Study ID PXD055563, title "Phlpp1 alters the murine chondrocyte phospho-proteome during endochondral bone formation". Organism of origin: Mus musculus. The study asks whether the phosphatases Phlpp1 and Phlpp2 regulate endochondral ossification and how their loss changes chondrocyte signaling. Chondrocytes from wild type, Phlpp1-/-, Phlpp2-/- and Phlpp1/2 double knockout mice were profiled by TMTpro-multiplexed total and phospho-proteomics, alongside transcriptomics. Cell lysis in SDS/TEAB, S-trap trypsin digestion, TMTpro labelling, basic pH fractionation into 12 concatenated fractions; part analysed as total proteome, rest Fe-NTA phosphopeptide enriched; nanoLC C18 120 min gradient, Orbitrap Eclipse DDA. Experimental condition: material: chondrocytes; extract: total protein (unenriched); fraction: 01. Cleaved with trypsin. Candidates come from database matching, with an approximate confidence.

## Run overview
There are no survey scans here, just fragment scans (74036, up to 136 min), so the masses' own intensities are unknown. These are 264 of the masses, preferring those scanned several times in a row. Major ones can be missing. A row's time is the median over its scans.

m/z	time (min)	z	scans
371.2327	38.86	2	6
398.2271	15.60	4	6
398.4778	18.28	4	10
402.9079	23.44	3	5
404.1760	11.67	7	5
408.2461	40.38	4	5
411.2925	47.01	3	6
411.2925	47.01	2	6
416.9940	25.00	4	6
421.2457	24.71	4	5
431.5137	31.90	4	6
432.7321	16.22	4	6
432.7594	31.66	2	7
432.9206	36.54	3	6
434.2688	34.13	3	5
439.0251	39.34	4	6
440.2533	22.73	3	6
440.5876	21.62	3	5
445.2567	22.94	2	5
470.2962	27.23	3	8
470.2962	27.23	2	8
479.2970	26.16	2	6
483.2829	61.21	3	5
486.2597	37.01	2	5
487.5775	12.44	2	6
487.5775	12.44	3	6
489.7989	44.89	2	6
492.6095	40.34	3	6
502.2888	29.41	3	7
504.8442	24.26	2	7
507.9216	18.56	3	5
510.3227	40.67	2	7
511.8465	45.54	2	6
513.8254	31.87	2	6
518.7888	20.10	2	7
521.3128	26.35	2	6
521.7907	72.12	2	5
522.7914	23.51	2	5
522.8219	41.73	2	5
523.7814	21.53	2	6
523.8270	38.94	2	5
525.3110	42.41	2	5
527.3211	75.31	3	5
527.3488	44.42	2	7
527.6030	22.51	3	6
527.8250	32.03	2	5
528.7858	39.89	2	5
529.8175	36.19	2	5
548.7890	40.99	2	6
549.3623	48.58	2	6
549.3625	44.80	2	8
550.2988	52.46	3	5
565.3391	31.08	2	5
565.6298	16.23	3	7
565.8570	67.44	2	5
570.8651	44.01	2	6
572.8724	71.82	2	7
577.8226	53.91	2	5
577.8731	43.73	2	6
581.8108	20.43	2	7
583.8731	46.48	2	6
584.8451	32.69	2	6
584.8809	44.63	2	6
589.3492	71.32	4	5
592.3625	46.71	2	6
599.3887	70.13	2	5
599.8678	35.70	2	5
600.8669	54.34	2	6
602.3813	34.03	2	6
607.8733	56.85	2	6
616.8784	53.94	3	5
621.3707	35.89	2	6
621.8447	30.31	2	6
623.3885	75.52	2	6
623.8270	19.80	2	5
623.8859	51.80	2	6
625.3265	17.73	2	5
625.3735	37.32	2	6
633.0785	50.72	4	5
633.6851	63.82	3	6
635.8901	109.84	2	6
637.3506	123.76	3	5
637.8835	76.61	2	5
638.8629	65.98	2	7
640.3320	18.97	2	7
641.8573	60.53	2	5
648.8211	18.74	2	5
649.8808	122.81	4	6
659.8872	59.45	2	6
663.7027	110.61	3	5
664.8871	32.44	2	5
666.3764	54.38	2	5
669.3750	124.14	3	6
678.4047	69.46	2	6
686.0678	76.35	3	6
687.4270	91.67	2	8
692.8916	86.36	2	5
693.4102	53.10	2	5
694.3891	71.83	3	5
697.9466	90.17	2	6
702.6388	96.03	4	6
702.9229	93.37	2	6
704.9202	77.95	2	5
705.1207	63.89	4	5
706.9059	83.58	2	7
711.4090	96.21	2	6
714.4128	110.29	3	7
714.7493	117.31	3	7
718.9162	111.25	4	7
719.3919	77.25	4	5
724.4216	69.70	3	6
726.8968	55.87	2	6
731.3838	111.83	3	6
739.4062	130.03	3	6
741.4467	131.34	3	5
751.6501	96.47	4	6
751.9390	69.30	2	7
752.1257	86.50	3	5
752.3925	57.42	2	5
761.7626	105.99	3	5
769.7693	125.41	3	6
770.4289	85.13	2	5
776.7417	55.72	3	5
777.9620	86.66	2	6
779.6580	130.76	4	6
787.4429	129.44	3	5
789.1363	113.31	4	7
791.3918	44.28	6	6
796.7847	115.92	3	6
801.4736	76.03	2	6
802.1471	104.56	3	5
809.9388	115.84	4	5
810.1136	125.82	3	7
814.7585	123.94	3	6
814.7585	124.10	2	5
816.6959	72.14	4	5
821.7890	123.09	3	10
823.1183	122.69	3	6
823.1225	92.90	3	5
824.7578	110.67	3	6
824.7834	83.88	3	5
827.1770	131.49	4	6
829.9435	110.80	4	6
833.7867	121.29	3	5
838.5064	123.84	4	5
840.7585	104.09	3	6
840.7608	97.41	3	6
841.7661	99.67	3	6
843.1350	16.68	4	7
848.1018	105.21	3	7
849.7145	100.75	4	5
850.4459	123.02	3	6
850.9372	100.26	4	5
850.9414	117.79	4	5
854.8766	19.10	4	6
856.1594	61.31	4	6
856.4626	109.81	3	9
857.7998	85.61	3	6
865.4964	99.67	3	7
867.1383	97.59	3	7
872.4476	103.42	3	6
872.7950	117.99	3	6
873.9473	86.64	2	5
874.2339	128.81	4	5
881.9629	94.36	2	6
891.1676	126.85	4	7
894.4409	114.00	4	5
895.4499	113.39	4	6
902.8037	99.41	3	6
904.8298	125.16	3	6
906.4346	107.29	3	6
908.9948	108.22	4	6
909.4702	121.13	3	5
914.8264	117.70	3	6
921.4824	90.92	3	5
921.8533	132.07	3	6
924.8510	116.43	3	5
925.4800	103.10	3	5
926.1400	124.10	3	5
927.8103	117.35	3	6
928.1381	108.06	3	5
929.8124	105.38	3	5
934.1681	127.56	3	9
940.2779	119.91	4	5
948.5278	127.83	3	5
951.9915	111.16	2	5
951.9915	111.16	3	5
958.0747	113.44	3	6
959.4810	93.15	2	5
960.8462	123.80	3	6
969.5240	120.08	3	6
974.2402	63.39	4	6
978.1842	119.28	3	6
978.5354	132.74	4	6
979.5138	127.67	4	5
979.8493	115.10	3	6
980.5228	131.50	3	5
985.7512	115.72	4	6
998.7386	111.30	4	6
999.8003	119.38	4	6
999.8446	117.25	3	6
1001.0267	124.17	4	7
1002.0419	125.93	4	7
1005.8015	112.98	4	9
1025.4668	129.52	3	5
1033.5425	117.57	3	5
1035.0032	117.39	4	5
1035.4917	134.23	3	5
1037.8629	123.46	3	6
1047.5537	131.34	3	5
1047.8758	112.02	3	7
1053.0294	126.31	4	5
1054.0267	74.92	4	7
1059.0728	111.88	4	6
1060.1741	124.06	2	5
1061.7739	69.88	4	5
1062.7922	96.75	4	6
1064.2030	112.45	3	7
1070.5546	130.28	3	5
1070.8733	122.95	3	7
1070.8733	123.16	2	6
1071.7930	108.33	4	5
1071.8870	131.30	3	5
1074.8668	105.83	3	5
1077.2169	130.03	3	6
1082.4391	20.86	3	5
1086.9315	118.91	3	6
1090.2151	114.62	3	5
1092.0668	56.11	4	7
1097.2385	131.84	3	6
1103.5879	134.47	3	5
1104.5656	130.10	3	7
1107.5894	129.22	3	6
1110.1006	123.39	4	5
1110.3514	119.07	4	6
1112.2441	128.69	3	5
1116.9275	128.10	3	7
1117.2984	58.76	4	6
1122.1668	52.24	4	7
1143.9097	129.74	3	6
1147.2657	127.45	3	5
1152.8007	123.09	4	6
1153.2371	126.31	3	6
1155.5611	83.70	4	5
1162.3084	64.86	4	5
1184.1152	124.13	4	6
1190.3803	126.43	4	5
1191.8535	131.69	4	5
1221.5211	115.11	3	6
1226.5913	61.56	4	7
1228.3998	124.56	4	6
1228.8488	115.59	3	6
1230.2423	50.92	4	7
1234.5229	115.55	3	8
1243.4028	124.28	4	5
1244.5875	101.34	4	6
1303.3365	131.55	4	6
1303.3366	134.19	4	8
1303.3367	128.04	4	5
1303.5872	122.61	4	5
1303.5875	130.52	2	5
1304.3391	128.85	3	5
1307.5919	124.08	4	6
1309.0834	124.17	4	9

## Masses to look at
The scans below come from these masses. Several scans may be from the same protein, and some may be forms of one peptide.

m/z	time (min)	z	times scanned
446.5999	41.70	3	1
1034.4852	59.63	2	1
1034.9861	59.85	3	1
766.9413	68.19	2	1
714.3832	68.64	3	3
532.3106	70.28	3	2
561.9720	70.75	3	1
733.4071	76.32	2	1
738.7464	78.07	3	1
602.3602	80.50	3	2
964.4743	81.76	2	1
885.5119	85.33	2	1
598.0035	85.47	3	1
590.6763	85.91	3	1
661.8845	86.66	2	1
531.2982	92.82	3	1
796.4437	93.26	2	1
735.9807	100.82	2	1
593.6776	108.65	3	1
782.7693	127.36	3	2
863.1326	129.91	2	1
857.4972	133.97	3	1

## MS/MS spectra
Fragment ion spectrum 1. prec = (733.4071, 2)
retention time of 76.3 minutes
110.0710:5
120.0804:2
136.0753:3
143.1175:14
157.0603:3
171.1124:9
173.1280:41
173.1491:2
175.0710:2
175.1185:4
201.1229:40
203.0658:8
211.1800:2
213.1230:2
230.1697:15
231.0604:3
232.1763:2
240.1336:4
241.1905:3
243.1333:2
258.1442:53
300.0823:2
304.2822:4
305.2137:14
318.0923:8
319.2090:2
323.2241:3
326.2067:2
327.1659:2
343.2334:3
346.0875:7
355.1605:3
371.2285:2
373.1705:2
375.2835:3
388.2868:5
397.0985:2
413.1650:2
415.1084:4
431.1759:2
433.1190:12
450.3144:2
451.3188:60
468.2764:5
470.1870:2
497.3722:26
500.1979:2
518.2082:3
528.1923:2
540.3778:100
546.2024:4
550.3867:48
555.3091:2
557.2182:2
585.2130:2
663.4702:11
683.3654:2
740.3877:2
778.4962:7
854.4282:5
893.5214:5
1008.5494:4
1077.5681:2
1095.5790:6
Top candidate: SLGLSDDDIVK(tmtpro)
ID confidence: 0.99
Other contenders: none in contention
Fragment matches: 143.1175 is LG-CO internal; 171.1124 is LG internal; 173.1280 is a2; 175.0710 is SD-CO internal; 201.1229 is b2; 203.0658 is SD internal; 231.0604 is DD internal; 240.1336 is b3-H2O; 258.1442 is b3; 300.0823 is SDD-H2O internal; 305.2137 is cleaved tag; 318.0923 is SDD internal; 343.2334 is a4; 346.0875 is DDD internal; 371.2285 is b4; 373.1705 is GLSD internal; 431.1759 is LSDD internal; 433.1190 is SDDD internal; 451.3188 is y1; 550.3867 is y2; 663.4702 is y3; 778.4962 is y4; 893.5214 is y5; 1008.5494 is y6; 1077.5681 is y7-H2O; 1095.5790 is y7

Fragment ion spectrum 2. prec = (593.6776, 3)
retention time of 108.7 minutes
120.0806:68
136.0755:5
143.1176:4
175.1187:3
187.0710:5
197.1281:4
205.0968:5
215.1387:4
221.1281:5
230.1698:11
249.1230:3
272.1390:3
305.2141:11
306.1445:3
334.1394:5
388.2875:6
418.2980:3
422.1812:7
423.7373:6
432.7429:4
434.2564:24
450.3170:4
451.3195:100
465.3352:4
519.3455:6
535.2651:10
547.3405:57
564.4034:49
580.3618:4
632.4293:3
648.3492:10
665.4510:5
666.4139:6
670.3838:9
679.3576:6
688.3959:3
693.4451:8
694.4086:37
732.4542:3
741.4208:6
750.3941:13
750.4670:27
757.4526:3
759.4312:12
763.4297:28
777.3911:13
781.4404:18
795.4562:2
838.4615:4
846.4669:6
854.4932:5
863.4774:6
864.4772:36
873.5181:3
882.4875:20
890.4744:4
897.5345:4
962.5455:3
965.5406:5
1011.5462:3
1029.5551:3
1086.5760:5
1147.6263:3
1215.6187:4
Top candidate: (tmtpro)-ELFSTFGELK(tmtpro)
ID confidence: 0.99
Other contenders: none in contention
Fragment matches: 120.0806 is immonium F; 187.0710 is GE internal; 205.0968 is FG internal; 221.1281 is TF-CO internal; 249.1230 is TF internal; 305.2141 is cleaved tag; 306.1445 is TFG internal; 334.1394 is FGE internal; 434.2564 is b1; 451.3195 is y1; 519.3455 is a2; 547.3405 is b2; 564.4034 is y2; 666.4139 is a3; 693.4451 is y3; 694.4086 is b3; 732.4542 is y4-H2O; 750.4670 is y4; 763.4297 is b4-H2O; 781.4404 is b4; 854.4932 is a5; 864.4772 is b5-H2O; 882.4875 is b5; 897.5345 is y5; 1011.5462 is b6-H2O; 1029.5551 is b6; 1086.5760 is b7; 1215.6187 is b8

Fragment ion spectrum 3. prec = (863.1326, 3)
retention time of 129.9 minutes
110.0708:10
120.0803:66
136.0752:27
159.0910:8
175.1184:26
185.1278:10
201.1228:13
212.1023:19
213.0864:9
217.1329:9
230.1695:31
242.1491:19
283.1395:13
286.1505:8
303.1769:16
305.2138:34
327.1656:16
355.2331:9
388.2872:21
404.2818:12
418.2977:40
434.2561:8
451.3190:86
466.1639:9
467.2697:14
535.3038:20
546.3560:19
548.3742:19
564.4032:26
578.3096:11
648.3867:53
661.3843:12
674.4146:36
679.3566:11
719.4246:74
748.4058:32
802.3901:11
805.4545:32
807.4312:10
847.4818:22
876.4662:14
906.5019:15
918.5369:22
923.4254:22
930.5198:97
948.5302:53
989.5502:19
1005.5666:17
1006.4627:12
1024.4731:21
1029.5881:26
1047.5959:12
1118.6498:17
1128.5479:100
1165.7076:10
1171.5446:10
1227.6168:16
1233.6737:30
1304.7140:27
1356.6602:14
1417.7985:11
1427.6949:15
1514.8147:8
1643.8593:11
Top candidate: (tmtpro)-ETLAQTVLAEVPTQMVSYFR
ID confidence: 0.99
Other contenders: none in contention
Fragment matches: 120.0803 is immonium F; 136.0752 is immonium Y; 175.1184 is y1; 185.1278 is LA internal; 201.1228 is TV internal; 305.2138 is cleaved tag; 327.1656 is PTQ internal; 434.2561 is b1; 535.3038 is b2; 648.3867 is b3; 719.4246 is b4; 802.3901 is y6; 847.4818 is b5; 930.5198 is b6-H2O; 948.5302 is b6; 1029.5881 is b7-H2O; 1047.5959 is b7; 1128.5479 is y9; 1227.6168 is y10; 1356.6602 is y11; 1427.6949 is y12

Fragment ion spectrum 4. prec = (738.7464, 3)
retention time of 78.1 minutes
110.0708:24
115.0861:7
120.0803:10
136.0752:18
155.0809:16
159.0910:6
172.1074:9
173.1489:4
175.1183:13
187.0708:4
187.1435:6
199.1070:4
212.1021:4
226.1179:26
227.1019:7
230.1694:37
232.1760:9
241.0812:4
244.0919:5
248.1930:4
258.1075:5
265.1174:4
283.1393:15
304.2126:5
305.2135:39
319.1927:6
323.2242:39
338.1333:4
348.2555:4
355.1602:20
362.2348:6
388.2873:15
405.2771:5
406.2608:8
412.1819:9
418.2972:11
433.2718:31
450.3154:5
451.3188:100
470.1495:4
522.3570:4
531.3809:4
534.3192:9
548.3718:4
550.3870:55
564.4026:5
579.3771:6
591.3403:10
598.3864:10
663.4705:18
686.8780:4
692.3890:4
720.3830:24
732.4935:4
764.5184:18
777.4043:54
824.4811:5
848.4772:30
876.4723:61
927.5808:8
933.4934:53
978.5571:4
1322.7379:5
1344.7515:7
Top candidate: (tmtpro)-QTGEGVGPQEYTLVK(tmtpro)
ID confidence: 0.99
Other contenders: none in contention
Fragment matches: 136.0752 is immonium Y; 155.0809 is GP internal; 187.0708 is GE internal; 226.1179 is PQ internal; 244.0919 is GEG internal; 258.1075 is QE internal; 265.1174 is YT internal; 283.1393 is GPQ internal; 305.2135 is cleaved tag; 355.1602 is PQE internal; 405.2771 is a1; 412.1819 is GPQE internal; 433.2718 is b1; 451.3188 is y1; 534.3192 is b2; 550.3870 is y2; 591.3403 is b3; 663.4705 is y3; 692.3890 is a4; 720.3830 is b4; 764.5184 is y4; 777.4043 is b5; 848.4772 is a6; 876.4723 is b6; 927.5808 is y5; 933.4934 is b7

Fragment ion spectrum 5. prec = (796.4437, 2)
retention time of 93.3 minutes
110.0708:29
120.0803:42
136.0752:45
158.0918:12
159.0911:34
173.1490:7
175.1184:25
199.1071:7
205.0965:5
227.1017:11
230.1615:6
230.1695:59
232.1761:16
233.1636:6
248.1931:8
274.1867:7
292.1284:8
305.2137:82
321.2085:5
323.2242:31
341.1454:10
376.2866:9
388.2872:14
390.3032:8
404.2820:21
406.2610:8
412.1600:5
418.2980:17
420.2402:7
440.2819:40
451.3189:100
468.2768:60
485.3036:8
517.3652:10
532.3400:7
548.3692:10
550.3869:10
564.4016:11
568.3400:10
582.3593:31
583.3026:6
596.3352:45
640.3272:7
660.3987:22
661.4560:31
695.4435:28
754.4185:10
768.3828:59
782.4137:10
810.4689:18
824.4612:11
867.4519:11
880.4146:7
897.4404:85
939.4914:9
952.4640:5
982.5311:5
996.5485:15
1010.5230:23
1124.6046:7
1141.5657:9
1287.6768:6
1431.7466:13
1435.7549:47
Top candidate: (tmtpro)-YQWDIMK(tmtpro)
ID confidence: 0.99
Other contenders: none in contention
Fragment matches: 136.0752 is immonium Y; 159.0911 is immonium W; 305.2137 is cleaved tag; 440.2819 is a1; 451.3189 is y1; 468.2768 is b1; 568.3400 is a2; 582.3593 is y2; 596.3352 is b2; 695.4435 is y3; 754.4185 is a3; 782.4137 is b3; 810.4689 is y4; 880.4146 is b4-NH3; 897.4404 is b4; 982.5311 is a5; 996.5485 is y5; 1010.5230 is b5; 1124.6046 is y6; 1141.5657 is b6

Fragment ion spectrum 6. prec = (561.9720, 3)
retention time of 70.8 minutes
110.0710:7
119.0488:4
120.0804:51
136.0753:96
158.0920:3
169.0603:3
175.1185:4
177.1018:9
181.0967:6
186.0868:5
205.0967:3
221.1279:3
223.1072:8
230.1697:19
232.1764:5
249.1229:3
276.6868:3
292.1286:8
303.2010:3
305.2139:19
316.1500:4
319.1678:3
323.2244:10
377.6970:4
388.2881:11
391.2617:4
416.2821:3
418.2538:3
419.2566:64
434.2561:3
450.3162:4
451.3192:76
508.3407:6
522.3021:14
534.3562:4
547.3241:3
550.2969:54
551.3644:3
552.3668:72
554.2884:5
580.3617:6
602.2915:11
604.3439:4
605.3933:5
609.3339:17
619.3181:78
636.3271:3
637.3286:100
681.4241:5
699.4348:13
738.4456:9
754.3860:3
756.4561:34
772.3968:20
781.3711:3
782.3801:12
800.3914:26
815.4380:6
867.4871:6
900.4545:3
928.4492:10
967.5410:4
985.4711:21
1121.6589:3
Top candidate: (tmtpro)-NMSYQGFTK(tmtpro)
ID confidence: 0.99
Other contenders: none in contention
Fragment matches: 120.0804 is immonium F; 136.0753 is immonium Y; 158.0920 is QG-CO internal; 177.1018 is GF-CO internal; 186.0868 is QG internal; 205.0967 is GF internal; 221.1279 is FT-CO internal; 249.1229 is FT internal; 276.6868 is y2(2+); 292.1286 is YQ internal; 305.2139 is cleaved tag; 391.2617 is a1; 419.2566 is b1; 451.3192 is y1; 522.3021 is a2; 534.3562 is y2-H2O; 550.2969 is b2; 552.3668 is y2; 609.3339 is a3; 619.3181 is b3-H2O; 637.3286 is b3; 681.4241 is y3-H2O; 699.4348 is y3; 738.4456 is y4-H2O; 756.4561 is y4; 772.3968 is a4; 782.3801 is b4-H2O; 800.3914 is b4; 867.4871 is y5-NH3; 900.4545 is a5; 928.4492 is b5; 985.4711 is b6

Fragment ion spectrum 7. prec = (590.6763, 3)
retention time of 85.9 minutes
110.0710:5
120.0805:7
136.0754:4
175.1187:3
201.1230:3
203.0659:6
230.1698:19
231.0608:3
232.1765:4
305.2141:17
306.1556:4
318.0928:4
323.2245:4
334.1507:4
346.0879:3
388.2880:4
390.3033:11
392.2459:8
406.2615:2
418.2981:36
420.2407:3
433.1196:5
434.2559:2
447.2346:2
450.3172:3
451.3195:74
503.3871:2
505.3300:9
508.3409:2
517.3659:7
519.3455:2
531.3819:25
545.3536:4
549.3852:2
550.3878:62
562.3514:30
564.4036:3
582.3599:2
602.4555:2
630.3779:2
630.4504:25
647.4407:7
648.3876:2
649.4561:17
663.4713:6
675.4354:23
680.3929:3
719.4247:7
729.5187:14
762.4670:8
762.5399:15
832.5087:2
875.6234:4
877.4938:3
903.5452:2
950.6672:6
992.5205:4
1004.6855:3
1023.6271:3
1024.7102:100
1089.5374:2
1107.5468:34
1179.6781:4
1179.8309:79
Compared with scan 1, this peptide measures about 304.21 Da heavier. Recurring here: scan 1's y1, y2 and y3. Shifted by that mass: that scan's b2 to 505.3300, b3 to 562.3514, b4 to 675.4354.
Top candidate: (tmtpro)-SLGLSDDDIVK(tmtpro)
ID confidence: 0.99
Other contenders: none in contention
Fragment matches: 305.2141 is cleaved tag; 318.0928 is SDD internal; 346.0879 is DDD internal; 392.2459 is b1; 433.1196 is SDDD internal; 451.3195 is y1; 505.3300 is b2; 550.3878 is y2; 562.3514 is b3; 647.4407 is a4; 663.4713 is y3; 675.4354 is b4; 762.4670 is b5; 877.4938 is b6; 992.5205 is b7; 1089.5374 is b8-H2O; 1107.5468 is b8

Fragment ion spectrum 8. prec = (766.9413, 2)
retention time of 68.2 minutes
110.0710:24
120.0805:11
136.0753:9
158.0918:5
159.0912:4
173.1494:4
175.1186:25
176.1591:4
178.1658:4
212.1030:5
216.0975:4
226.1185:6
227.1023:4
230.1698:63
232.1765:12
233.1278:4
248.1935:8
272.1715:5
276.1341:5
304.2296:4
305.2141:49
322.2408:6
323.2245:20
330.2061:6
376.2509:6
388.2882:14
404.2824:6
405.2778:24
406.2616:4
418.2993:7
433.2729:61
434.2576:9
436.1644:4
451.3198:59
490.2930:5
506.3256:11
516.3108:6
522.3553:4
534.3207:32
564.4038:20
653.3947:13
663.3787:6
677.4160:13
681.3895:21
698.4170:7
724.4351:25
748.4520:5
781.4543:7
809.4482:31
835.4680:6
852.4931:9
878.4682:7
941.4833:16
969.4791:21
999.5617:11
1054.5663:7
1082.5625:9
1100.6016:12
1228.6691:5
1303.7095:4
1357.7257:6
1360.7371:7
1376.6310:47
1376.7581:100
Top candidate: (tmtpro)-QTFQC(cam)LK(tmtpro)
ID confidence: 0.99
Other contenders: none in contention
Fragment matches: 120.0805 is immonium F; 276.1341 is FQ internal; 305.2141 is cleaved tag; 405.2778 is a1; 433.2729 is b1; 436.1644 is FQC(cam) internal; 451.3198 is y1; 506.3256 is a2; 516.3108 is b2-H2O; 534.3207 is b2; 564.4038 is y2; 653.3947 is a3; 663.3787 is b3-H2O; 681.3895 is b3; 724.4351 is y3; 781.4543 is a4; 809.4482 is b4; 835.4680 is y4-NH3; 852.4931 is y4; 941.4833 is a5; 969.4791 is b5; 999.5617 is y5; 1054.5663 is a6; 1082.5625 is b6; 1100.6016 is y6

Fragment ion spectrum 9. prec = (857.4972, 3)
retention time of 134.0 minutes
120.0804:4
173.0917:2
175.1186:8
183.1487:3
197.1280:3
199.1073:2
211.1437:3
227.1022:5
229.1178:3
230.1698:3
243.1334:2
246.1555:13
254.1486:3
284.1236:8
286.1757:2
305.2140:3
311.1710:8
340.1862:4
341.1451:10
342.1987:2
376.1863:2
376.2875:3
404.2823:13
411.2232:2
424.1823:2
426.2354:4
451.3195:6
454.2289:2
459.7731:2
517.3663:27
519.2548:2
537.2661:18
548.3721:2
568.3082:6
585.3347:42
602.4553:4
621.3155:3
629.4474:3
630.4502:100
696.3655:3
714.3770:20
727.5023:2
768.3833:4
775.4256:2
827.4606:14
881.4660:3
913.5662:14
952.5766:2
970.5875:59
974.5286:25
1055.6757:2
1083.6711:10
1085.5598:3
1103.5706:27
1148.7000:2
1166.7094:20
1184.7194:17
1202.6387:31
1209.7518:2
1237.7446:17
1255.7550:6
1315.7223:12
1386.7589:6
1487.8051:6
Top candidate: (tmtpro)-VLLPEGGITAIVEFLEPLEAR
ID confidence: 0.99
Other contenders: none in contention
Fragment matches: 120.0804 is immonium F; 173.0917 is TA internal; 175.1186 is y1; 183.1487 is LP-CO internal; 199.1073 is PE-CO internal; 211.1437 is LP internal; 227.1022 is PE internal; 229.1178 is VE internal; 243.1334 is LE internal; 246.1555 is y2; 284.1236 is PEG internal; 286.1757 is ITA internal; 305.2140 is cleaved tag; 340.1862 is LPE internal; 341.1451 is PEGG internal; 342.1987 is IVE internal; 376.1863 is VEF internal; 376.2875 is a1; 404.2823 is b1; 411.2232 is PLEA internal; 454.2289 is PEGGI internal; 517.3663 is b2; 568.3082 is y5-NH3; 585.3347 is y5; 602.4553 is a3; 630.4502 is b3; 696.3655 is y6-H2O; 714.3770 is y6; 727.5023 is b4; 827.4606 is y7; 913.5662 is b6; 952.5766 is b7-H2O; 970.5875 is b7; 974.5286 is y8; 1055.6757 is a8; 1083.6711 is b8; 1085.5598 is y9-H2O; 1103.5706 is y9; 1166.7094 is b9-H2O; 1184.7194 is b9; 1202.6387 is y10; 1237.7446 is b10-H2O; 1255.7550 is b10; 1315.7223 is y11; 1386.7589 is y12; 1487.8051 is y13

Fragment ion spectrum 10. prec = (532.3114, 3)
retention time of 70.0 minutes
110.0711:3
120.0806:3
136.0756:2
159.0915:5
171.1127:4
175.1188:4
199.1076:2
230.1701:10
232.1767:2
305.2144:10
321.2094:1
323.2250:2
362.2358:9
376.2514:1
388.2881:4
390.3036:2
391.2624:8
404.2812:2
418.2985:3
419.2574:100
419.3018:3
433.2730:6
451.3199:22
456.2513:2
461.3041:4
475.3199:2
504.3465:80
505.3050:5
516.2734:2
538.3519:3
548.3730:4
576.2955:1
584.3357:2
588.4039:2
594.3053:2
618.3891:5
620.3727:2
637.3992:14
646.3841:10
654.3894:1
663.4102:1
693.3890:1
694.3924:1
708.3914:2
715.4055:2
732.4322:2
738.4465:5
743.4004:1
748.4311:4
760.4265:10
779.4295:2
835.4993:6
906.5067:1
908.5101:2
Top candidate: (tmtpro)-NNLNPTWK(tmtpro)
ID confidence: 0.99
Other contenders: none in contention
Fragment matches: 159.0915 is immonium W; 171.1127 is PT-CO internal; 199.1076 is PT internal; 305.2144 is cleaved tag; 391.2624 is a1; 419.2574 is b1; 451.3199 is y1; 505.3050 is a2; 516.2734 is b2-NH3; 618.3891 is a3; 620.3727 is y2-NH3; 637.3992 is y2; 646.3841 is b3; 732.4322 is a4; 738.4465 is y3; 743.4004 is b4-NH3; 760.4265 is b4; 835.4993 is y4

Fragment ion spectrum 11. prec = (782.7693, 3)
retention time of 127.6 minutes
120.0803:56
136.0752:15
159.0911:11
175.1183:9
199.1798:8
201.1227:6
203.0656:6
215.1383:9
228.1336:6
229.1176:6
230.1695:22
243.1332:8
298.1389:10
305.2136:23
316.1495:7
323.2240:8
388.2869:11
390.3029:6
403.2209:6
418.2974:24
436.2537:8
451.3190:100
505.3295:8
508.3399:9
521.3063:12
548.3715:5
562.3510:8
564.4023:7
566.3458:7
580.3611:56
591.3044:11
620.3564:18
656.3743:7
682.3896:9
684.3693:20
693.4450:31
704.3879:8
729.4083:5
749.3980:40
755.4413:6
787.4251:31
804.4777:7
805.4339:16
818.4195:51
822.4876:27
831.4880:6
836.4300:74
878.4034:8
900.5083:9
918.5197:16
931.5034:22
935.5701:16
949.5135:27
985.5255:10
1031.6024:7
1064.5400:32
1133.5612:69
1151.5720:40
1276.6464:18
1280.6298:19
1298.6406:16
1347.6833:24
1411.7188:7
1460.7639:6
Top candidate: (tmtpro)-LSDESLDSFLIELEK(tmtpro)
ID confidence: 0.99
Other contenders: none in contention
Fragment matches: 120.0803 is immonium F; 201.1227 is SL internal; 203.0656 is SD internal; 215.1383 is IE-CO internal; 229.1176 is LD internal; 243.1332 is IE internal; 298.1389 is SLD-H2O internal; 305.2136 is cleaved tag; 316.1495 is SLD internal; 390.3029 is a1; 418.2974 is b1; 451.3190 is y1; 505.3295 is b2; 562.3510 is y2-H2O; 580.3611 is y2; 620.3564 is b3; 693.4450 is y3; 749.3980 is b4; 804.4777 is y4-H2O; 818.4195 is b5-H2O; 822.4876 is y4; 836.4300 is b5; 931.5034 is b6-H2O; 935.5701 is y5; 949.5135 is b6; 1064.5400 is b7; 1133.5612 is b8-H2O; 1151.5720 is b8; 1280.6298 is b9-H2O; 1298.6406 is b9; 1411.7188 is b10

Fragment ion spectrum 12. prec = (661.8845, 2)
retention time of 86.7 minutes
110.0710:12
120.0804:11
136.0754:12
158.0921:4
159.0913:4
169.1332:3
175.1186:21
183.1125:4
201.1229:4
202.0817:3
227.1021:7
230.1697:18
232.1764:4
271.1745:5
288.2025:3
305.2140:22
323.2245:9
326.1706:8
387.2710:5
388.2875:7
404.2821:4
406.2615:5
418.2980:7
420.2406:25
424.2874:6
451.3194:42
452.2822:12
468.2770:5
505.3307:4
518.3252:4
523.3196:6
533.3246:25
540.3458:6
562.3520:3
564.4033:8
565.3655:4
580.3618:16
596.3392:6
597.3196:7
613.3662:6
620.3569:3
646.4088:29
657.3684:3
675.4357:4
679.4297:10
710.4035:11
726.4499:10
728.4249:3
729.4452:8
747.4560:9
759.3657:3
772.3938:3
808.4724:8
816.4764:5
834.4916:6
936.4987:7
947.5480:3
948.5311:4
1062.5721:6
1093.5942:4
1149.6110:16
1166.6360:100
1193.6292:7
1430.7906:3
Top candidate: (tmtpro)-YELPEVIR
ID confidence: 0.99
Other contenders: none in contention
Fragment matches: 136.0754 is immonium Y; 158.0921 is y1-NH3; 175.1186 is y1; 271.1745 is y2-NH3; 288.2025 is y2; 305.2140 is cleaved tag; 387.2710 is y3; 468.2770 is b1; 596.3392 is y5-NH3; 597.3196 is b2; 613.3662 is y5; 710.4035 is b3; 726.4499 is y6; 936.4987 is b5

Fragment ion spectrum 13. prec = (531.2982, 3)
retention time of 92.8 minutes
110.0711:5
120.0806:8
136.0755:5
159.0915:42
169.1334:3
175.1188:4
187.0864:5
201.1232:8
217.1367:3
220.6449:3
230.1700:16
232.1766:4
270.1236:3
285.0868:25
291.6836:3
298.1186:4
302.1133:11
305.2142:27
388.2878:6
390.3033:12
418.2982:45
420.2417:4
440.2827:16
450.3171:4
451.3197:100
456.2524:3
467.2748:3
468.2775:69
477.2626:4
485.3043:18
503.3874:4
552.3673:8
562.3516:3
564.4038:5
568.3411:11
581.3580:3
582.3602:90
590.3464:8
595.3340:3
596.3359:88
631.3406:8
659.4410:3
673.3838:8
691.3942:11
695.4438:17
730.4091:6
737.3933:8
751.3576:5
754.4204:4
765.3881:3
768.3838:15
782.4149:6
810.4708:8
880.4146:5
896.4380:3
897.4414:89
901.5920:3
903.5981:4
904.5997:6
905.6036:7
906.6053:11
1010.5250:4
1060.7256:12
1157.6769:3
The same neutral mass as scan 5, at another charge and at about the same time. Recurring here: scan 5's b2, b3, b4, b5, y1, y2, y3 and y4.
Top candidate: (tmtpro)-YQWDIMK(tmtpro)
ID confidence: 0.99
Other contenders: none in contention
Fragment matches: 136.0755 is immonium Y; 159.0915 is immonium W; 291.6836 is y2(2+); 302.1133 is WD internal; 305.2142 is cleaved tag; 440.2827 is a1; 451.3197 is y1; 468.2775 is b1; 568.3411 is a2; 582.3602 is y2; 596.3359 is b2; 695.4438 is y3; 754.4204 is a3; 765.3881 is b3-NH3; 782.4149 is b3; 810.4708 is y4; 880.4146 is b4-NH3; 897.4414 is b4; 1010.5250 is b5

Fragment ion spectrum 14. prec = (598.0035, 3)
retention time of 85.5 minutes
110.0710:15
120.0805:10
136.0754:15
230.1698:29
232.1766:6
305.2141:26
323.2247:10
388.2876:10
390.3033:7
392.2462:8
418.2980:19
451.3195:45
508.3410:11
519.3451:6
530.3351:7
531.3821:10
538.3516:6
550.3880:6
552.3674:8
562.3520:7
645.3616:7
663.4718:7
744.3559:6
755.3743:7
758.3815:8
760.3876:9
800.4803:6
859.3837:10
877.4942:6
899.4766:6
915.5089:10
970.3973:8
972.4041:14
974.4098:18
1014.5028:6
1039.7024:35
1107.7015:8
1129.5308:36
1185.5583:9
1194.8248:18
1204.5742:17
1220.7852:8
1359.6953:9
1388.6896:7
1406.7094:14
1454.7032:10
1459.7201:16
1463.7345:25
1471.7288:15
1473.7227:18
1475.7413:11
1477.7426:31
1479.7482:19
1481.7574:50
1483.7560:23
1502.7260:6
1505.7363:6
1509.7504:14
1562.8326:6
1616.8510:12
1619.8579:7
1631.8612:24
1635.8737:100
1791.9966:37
Top candidate: (tmtpro)-SLGLSDDDIVK(tmtpro) plus a sodium ion in place of a proton (+21.982 Da), site not determined
ID confidence: 0.40
Other contenders: none in contention
Fragment matches: 305.2141 is cleaved tag; 392.2462 is b1; 451.3195 is y1; 550.3880 is y2; 562.3520 is b3; 663.4718 is y3; 877.4942 is b6; 915.5089 is y5; 1014.5028 is b7; 1129.5308 is b8; 1791.9966 is precursor

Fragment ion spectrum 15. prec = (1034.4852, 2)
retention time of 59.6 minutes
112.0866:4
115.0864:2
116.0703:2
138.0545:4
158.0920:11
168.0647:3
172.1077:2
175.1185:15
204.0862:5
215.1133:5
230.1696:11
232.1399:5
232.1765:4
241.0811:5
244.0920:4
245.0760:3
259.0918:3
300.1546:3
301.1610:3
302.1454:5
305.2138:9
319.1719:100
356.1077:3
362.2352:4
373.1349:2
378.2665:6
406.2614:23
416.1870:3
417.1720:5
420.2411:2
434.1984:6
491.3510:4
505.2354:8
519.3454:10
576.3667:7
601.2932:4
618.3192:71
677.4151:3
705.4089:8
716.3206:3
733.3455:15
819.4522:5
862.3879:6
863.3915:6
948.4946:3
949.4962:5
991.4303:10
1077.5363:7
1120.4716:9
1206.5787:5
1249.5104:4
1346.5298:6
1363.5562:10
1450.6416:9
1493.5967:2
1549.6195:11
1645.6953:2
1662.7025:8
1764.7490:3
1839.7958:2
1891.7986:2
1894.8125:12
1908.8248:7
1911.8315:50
Top candidate: (tmtpro)-TLGENEEEEDLADSGR
ID confidence: 0.99
Other contenders: none in contention
Fragment matches: 112.0866 is immonium R-NH3; 158.0920 is y1-NH3; 175.1185 is y1; 215.1133 is y2-NH3; 232.1399 is y2; 241.0811 is EE-H2O internal; 244.0920 is EN internal; 245.0760 is ED internal; 259.0918 is EE internal; 300.1546 is LGE internal; 301.1610 is y3-H2O; 302.1454 is y3-NH3; 305.2138 is cleaved tag; 319.1719 is y3; 373.1349 is ENE internal; 378.2665 is a1; 406.2614 is b1; 416.1870 is y4-H2O; 417.1720 is y4-NH3; 434.1984 is y4; 491.3510 is a2; 505.2354 is y5; 519.3454 is b2; 576.3667 is b3; 601.2932 is y6-NH3; 618.3192 is y6; 677.4151 is a4; 705.4089 is b4; 716.3206 is y7-NH3; 733.3455 is y7; 819.4522 is b5; 862.3879 is y8; 863.3915 is y8 13C; 948.4946 is b6; 991.4303 is y9; 1077.5363 is b7; 1120.4716 is y10; 1206.5787 is b8; 1249.5104 is y11; 1346.5298 is y12-NH3; 1363.5562 is y12; 1450.6416 is b10; 1549.6195 is y14; 1662.7025 is y15

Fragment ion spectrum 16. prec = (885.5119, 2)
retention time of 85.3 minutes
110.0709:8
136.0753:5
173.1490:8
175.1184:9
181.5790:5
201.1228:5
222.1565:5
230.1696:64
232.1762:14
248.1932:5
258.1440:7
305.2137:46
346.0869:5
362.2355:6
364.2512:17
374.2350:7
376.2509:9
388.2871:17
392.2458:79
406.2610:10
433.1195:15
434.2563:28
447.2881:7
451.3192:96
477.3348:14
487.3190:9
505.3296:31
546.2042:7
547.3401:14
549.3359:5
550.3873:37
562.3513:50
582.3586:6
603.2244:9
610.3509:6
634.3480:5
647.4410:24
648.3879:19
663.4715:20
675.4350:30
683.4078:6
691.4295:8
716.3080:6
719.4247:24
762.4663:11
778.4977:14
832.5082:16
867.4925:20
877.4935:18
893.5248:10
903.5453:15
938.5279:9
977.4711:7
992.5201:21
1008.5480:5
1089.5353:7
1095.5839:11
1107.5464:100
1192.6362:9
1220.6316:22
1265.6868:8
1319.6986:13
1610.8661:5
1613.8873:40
The same neutral mass as scan 7, in a different charge state. The peaks in common include that scan's b4, b5, b6, b7, b8, y1, y2 and y3.
Top candidate: (tmtpro)-SLGLSDDDIVK(tmtpro)
ID confidence: 0.99
Other contenders: none in contention
Fragment matches: 201.1228 is LS internal; 258.1440 is GLS internal; 305.2137 is cleaved tag; 346.0869 is DDD internal; 364.2512 is a1; 392.2458 is b1; 433.1195 is SDDD internal; 451.3192 is y1; 477.3348 is a2; 487.3190 is b2-H2O; 505.3296 is b2; 550.3873 is y2; 562.3513 is b3; 647.4410 is a4; 663.4715 is y3; 675.4350 is b4; 762.4663 is b5; 778.4977 is y4; 877.4935 is b6; 893.5248 is y5; 992.5201 is b7; 1008.5480 is y6; 1089.5353 is b8-H2O; 1095.5839 is y7; 1107.5464 is b8; 1192.6362 is a9; 1220.6316 is b9; 1265.6868 is y9; 1319.6986 is b10

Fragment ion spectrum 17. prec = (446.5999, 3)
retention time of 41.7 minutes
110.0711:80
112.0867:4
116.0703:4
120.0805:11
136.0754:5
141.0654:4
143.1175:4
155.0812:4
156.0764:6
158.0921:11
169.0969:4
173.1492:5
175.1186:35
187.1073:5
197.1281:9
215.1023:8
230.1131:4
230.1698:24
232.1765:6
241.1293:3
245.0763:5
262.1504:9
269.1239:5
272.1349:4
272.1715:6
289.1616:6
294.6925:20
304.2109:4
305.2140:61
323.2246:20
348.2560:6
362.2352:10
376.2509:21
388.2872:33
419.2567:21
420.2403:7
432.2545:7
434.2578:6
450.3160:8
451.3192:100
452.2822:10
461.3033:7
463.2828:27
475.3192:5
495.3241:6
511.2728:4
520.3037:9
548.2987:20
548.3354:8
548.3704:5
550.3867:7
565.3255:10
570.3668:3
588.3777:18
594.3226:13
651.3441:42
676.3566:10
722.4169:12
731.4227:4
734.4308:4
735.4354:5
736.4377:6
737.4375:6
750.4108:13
Top candidate: (tmtpro)-ASMGVHK(tmtpro)
ID confidence: 0.99
Other contenders: none in contention
Fragment matches: 110.0711 is immonium H; 294.6925 is y2(2+); 305.2140 is cleaved tag; 348.2560 is a1; 376.2509 is b1; 451.3192 is y1; 463.2828 is b2; 570.3668 is y2-H2O; 588.3777 is y2; 594.3226 is b3; 651.3441 is b4; 722.4169 is a5; 750.4108 is b5

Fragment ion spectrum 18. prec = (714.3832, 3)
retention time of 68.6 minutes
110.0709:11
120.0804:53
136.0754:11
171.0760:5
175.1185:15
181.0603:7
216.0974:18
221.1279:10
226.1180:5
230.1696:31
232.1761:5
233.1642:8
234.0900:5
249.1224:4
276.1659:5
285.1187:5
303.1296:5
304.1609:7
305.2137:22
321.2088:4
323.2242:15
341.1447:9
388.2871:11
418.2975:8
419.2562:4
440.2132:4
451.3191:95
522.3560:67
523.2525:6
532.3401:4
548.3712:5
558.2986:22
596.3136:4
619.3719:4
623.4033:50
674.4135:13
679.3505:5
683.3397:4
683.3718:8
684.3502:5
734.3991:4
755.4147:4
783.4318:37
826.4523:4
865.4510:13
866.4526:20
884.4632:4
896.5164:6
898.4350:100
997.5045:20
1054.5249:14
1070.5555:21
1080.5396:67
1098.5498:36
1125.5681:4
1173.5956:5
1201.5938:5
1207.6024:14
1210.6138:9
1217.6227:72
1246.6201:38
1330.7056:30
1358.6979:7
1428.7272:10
Top candidate: SQSVRPGADVTFIC(cam)TAK(tmtpro)
ID confidence: 0.99
Other contenders: none in contention
Fragment matches: 120.0804 is immonium F; 216.0974 is b2; 221.1279 is TF-CO internal; 226.1180 is PGA internal; 249.1224 is TF internal; 285.1187 is b3-H2O; 303.1296 is b3; 305.2137 is cleaved tag; 341.1447 is PGAD internal; 440.2132 is PGADV internal; 451.3191 is y1; 522.3560 is y2; 558.2986 is b5; 623.4033 is y3; 783.4318 is y4; 896.5164 is y5; 898.4350 is b9; 997.5045 is b10; 1070.5555 is a11; 1080.5396 is b11-H2O; 1098.5498 is b11; 1330.7056 is a13; 1358.6979 is b13

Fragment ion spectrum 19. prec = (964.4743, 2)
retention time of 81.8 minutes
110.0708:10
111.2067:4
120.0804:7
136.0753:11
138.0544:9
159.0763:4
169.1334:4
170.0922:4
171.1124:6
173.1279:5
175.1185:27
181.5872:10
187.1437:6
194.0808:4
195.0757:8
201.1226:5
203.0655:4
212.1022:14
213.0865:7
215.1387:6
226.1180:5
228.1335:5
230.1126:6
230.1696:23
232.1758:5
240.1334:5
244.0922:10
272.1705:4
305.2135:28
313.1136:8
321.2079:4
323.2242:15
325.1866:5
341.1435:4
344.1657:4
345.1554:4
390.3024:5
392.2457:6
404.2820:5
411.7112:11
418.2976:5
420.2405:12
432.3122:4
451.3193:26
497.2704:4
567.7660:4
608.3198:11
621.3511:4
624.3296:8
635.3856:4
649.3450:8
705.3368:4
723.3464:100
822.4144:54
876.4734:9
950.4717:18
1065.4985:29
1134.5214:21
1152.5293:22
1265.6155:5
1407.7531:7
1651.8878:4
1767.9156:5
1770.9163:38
Top candidate: (tmtpro)-DSTDVQDSLQTLGSAS
ID confidence: 0.99
Other contenders: none in contention
Fragment matches: 159.0763 is y2-H2O; 305.2135 is cleaved tag; 392.2457 is a1; 420.2405 is b1; 608.3198 is b3; 705.3368 is b4-H2O; 723.3464 is b4; 822.4144 is b5; 950.4717 is b6; 1065.4985 is b7; 1134.5214 is b8-H2O; 1152.5293 is b8; 1265.6155 is b9

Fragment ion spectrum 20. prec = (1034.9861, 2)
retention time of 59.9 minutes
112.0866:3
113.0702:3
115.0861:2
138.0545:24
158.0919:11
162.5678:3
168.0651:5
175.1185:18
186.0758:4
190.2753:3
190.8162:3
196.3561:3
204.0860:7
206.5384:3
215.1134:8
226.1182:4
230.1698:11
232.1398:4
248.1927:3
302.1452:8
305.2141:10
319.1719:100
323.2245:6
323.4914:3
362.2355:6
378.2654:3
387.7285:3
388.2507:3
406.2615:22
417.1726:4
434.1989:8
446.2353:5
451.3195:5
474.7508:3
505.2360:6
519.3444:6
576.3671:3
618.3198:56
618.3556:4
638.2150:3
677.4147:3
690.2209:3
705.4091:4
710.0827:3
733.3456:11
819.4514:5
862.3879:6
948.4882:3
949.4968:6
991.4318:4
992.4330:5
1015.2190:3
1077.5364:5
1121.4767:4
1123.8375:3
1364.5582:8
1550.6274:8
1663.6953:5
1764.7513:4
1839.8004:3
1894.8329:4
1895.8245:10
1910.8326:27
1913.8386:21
Top candidate: (tmtpro)-TLGENEEEEDLADSGR isolated at M+1
ID confidence: 0.99
Other contenders: none in contention
Fragment matches: 112.0866 is immonium R-NH3; 158.0919 is y1-NH3; 175.1185 is y1; 215.1134 is y2-NH3; 232.1398 is y2; 302.1452 is y3-NH3; 305.2141 is cleaved tag; 319.1719 is y3; 378.2654 is a1; 406.2615 is b1; 417.1726 is y4-NH3; 434.1989 is y4; 505.2360 is y5; 519.3444 is b2; 576.3671 is b3; 618.3198 is y6; 677.4147 is a4; 705.4091 is b4; 733.3456 is y7; 819.4514 is b5; 862.3879 is y8; 948.4882 is b6; 949.4968 is b6 13C; 991.4318 is y9; 992.4330 is y9 13C; 1077.5364 is b7

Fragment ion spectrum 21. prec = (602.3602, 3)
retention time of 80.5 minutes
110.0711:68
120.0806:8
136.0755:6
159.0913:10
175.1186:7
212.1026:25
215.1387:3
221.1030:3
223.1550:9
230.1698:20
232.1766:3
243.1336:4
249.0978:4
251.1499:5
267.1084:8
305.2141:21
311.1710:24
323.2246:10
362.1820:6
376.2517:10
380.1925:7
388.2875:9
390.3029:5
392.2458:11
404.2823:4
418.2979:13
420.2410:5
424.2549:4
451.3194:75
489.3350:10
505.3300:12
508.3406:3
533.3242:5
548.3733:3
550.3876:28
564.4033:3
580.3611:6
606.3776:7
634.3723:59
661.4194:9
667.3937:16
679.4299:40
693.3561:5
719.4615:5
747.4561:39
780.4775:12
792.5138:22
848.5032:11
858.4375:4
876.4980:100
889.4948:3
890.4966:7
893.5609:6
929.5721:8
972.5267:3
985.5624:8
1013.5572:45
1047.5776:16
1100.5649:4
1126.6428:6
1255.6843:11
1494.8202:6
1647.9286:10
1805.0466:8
Top candidate: (tmtpro)-SLELEHIEVK(tmtpro)
ID confidence: 0.99
Other contenders: none in contention
Fragment matches: 110.0711 is immonium H; 215.1387 is LE-CO internal; 223.1550 is HI-CO internal; 243.1336 is LE internal; 249.0978 is EH-H2O internal; 251.1499 is HI internal; 267.1084 is EH internal; 305.2141 is cleaved tag; 362.1820 is LEH-H2O internal; 380.1925 is LEH internal; 392.2458 is b1; 451.3194 is y1; 505.3300 is b2; 550.3876 is y2; 606.3776 is a3; 634.3723 is b3; 661.4194 is y3-H2O; 679.4299 is y3; 719.4615 is a4; 747.4561 is b4; 792.5138 is y4; 848.5032 is a5; 876.4980 is b5; 929.5721 is y5; 985.5624 is a6; 1013.5572 is b6; 1126.6428 is b7; 1255.6843 is b8

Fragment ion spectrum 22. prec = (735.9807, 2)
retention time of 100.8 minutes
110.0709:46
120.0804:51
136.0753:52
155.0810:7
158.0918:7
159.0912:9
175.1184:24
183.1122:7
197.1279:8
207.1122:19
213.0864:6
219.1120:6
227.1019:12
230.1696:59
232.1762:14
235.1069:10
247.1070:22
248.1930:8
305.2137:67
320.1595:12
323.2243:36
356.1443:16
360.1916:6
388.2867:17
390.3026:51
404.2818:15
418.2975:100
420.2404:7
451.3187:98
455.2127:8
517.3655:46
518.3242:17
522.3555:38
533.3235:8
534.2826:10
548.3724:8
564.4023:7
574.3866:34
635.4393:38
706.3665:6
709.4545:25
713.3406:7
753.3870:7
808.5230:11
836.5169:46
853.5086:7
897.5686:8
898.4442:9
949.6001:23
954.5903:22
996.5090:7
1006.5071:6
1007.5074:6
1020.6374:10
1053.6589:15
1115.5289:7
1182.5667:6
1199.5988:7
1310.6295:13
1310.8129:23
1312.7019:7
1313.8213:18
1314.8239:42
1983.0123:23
Top candidate: (tmtpro)-IVGYVLAK(tmtpro)
ID confidence: 0.99
Other contenders: none in contention
Fragment matches: 136.0753 is immonium Y; 305.2137 is cleaved tag; 320.1595 is VGY internal; 390.3026 is a1; 418.2975 is b1; 451.3187 is y1; 517.3655 is b2; 522.3555 is y2; 574.3866 is b3; 635.4393 is y3; 808.5230 is a5; 836.5169 is b5; 897.5686 is y5; 949.6001 is b6; 954.5903 is y6; 1020.6374 is b7; 1053.6589 is y7

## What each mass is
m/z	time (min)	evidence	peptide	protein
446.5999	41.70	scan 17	(tmtpro)-ASMGVHK(tmtpro)	Fam91a1
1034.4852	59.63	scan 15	(tmtpro)-TLGENEEEEDLADSGR	Rbm19
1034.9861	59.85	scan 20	(tmtpro)-TLGENEEEEDLADSGR isolated at M+1	Rbm19
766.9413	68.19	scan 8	(tmtpro)-QTFQC(cam)LK(tmtpro)	Lars1
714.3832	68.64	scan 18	SQSVRPGADVTFIC(cam)TAK(tmtpro)	Hspg2
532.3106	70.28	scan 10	(tmtpro)-NNLNPTWK(tmtpro)	Cpne1
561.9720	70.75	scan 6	(tmtpro)-NMSYQGFTK(tmtpro)	Lars1
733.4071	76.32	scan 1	SLGLSDDDIVK(tmtpro)	Lars1
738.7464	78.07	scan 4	(tmtpro)-QTGEGVGPQEYTLVK(tmtpro)	Lars1
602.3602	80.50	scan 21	(tmtpro)-SLELEHIEVK(tmtpro)	Lars1
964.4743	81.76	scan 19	(tmtpro)-DSTDVQDSLQTLGSAS	Naa12
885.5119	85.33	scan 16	(tmtpro)-SLGLSDDDIVK(tmtpro)	Lars1
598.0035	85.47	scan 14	(tmtpro)-SLGLSDDDIVK(tmtpro) + a sodium ion in place of a proton (+21.982 Da) (site open) (only a guess)	Lars1, if the peptide is right
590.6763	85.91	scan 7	(tmtpro)-SLGLSDDDIVK(tmtpro)	Lars1
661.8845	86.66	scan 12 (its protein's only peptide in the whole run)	(tmtpro)-YELPEVIR	Slc38a4 (rests on one peptide)
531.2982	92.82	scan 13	(tmtpro)-YQWDIMK(tmtpro)	Lars1
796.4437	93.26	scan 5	(tmtpro)-YQWDIMK(tmtpro)	Lars1
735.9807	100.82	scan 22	(tmtpro)-IVGYVLAK(tmtpro)	Naa12 (or a close relative)
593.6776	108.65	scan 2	(tmtpro)-ELFSTFGELK(tmtpro)	Rbm19
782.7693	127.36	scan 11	(tmtpro)-LSDESLDSFLIELEK(tmtpro)	Fam91a1
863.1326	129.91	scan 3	(tmtpro)-ETLAQTVLAEVPTQMVSYFR	Cpne1
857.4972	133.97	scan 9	(tmtpro)-VLLPEGGITAIVEFLEPLEAR	Rbm19

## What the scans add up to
- Scans 1, 4, 5, 6, 7, 8, 13, 16 and 21: 6 peptides of Leucine--tRNA ligase, cytoplasmic (Lars1, Q8BMJ2). These scans cover residues 158-175, 256-270, 335-343, 544-550 and 1032-1041 of its 1178 residues. Scan 14 may belong here too.
- Scans 2, 9, 15 and 20: 3 peptides of Probable RNA-binding protein 19 (Rbm19, Q8R3C6). These scans cover residues 386-401, 613-633 and 842-851 of its 952 residues.
- Scans 3 and 10: 2 peptides of Copine-1 (Cpne1, Q8C166). These scans cover residues 182-189 and 494-513 of its 536 residues.
- Scans 11 and 17: 2 peptides of Protein FAM91A1 (Fam91a1, Q3UVG3). These scans cover residues 412-426 and 632-638 of its 837 residues.
- Scans 19 and 22: 2 peptides of N-terminal amino-acid N(alpha)-acetyltransferase NatA (Naa12, Q9CQX6). These scans cover residues 52-59 and 205-220 of its 220 residues. 1 of the peptides could also come from a close relative.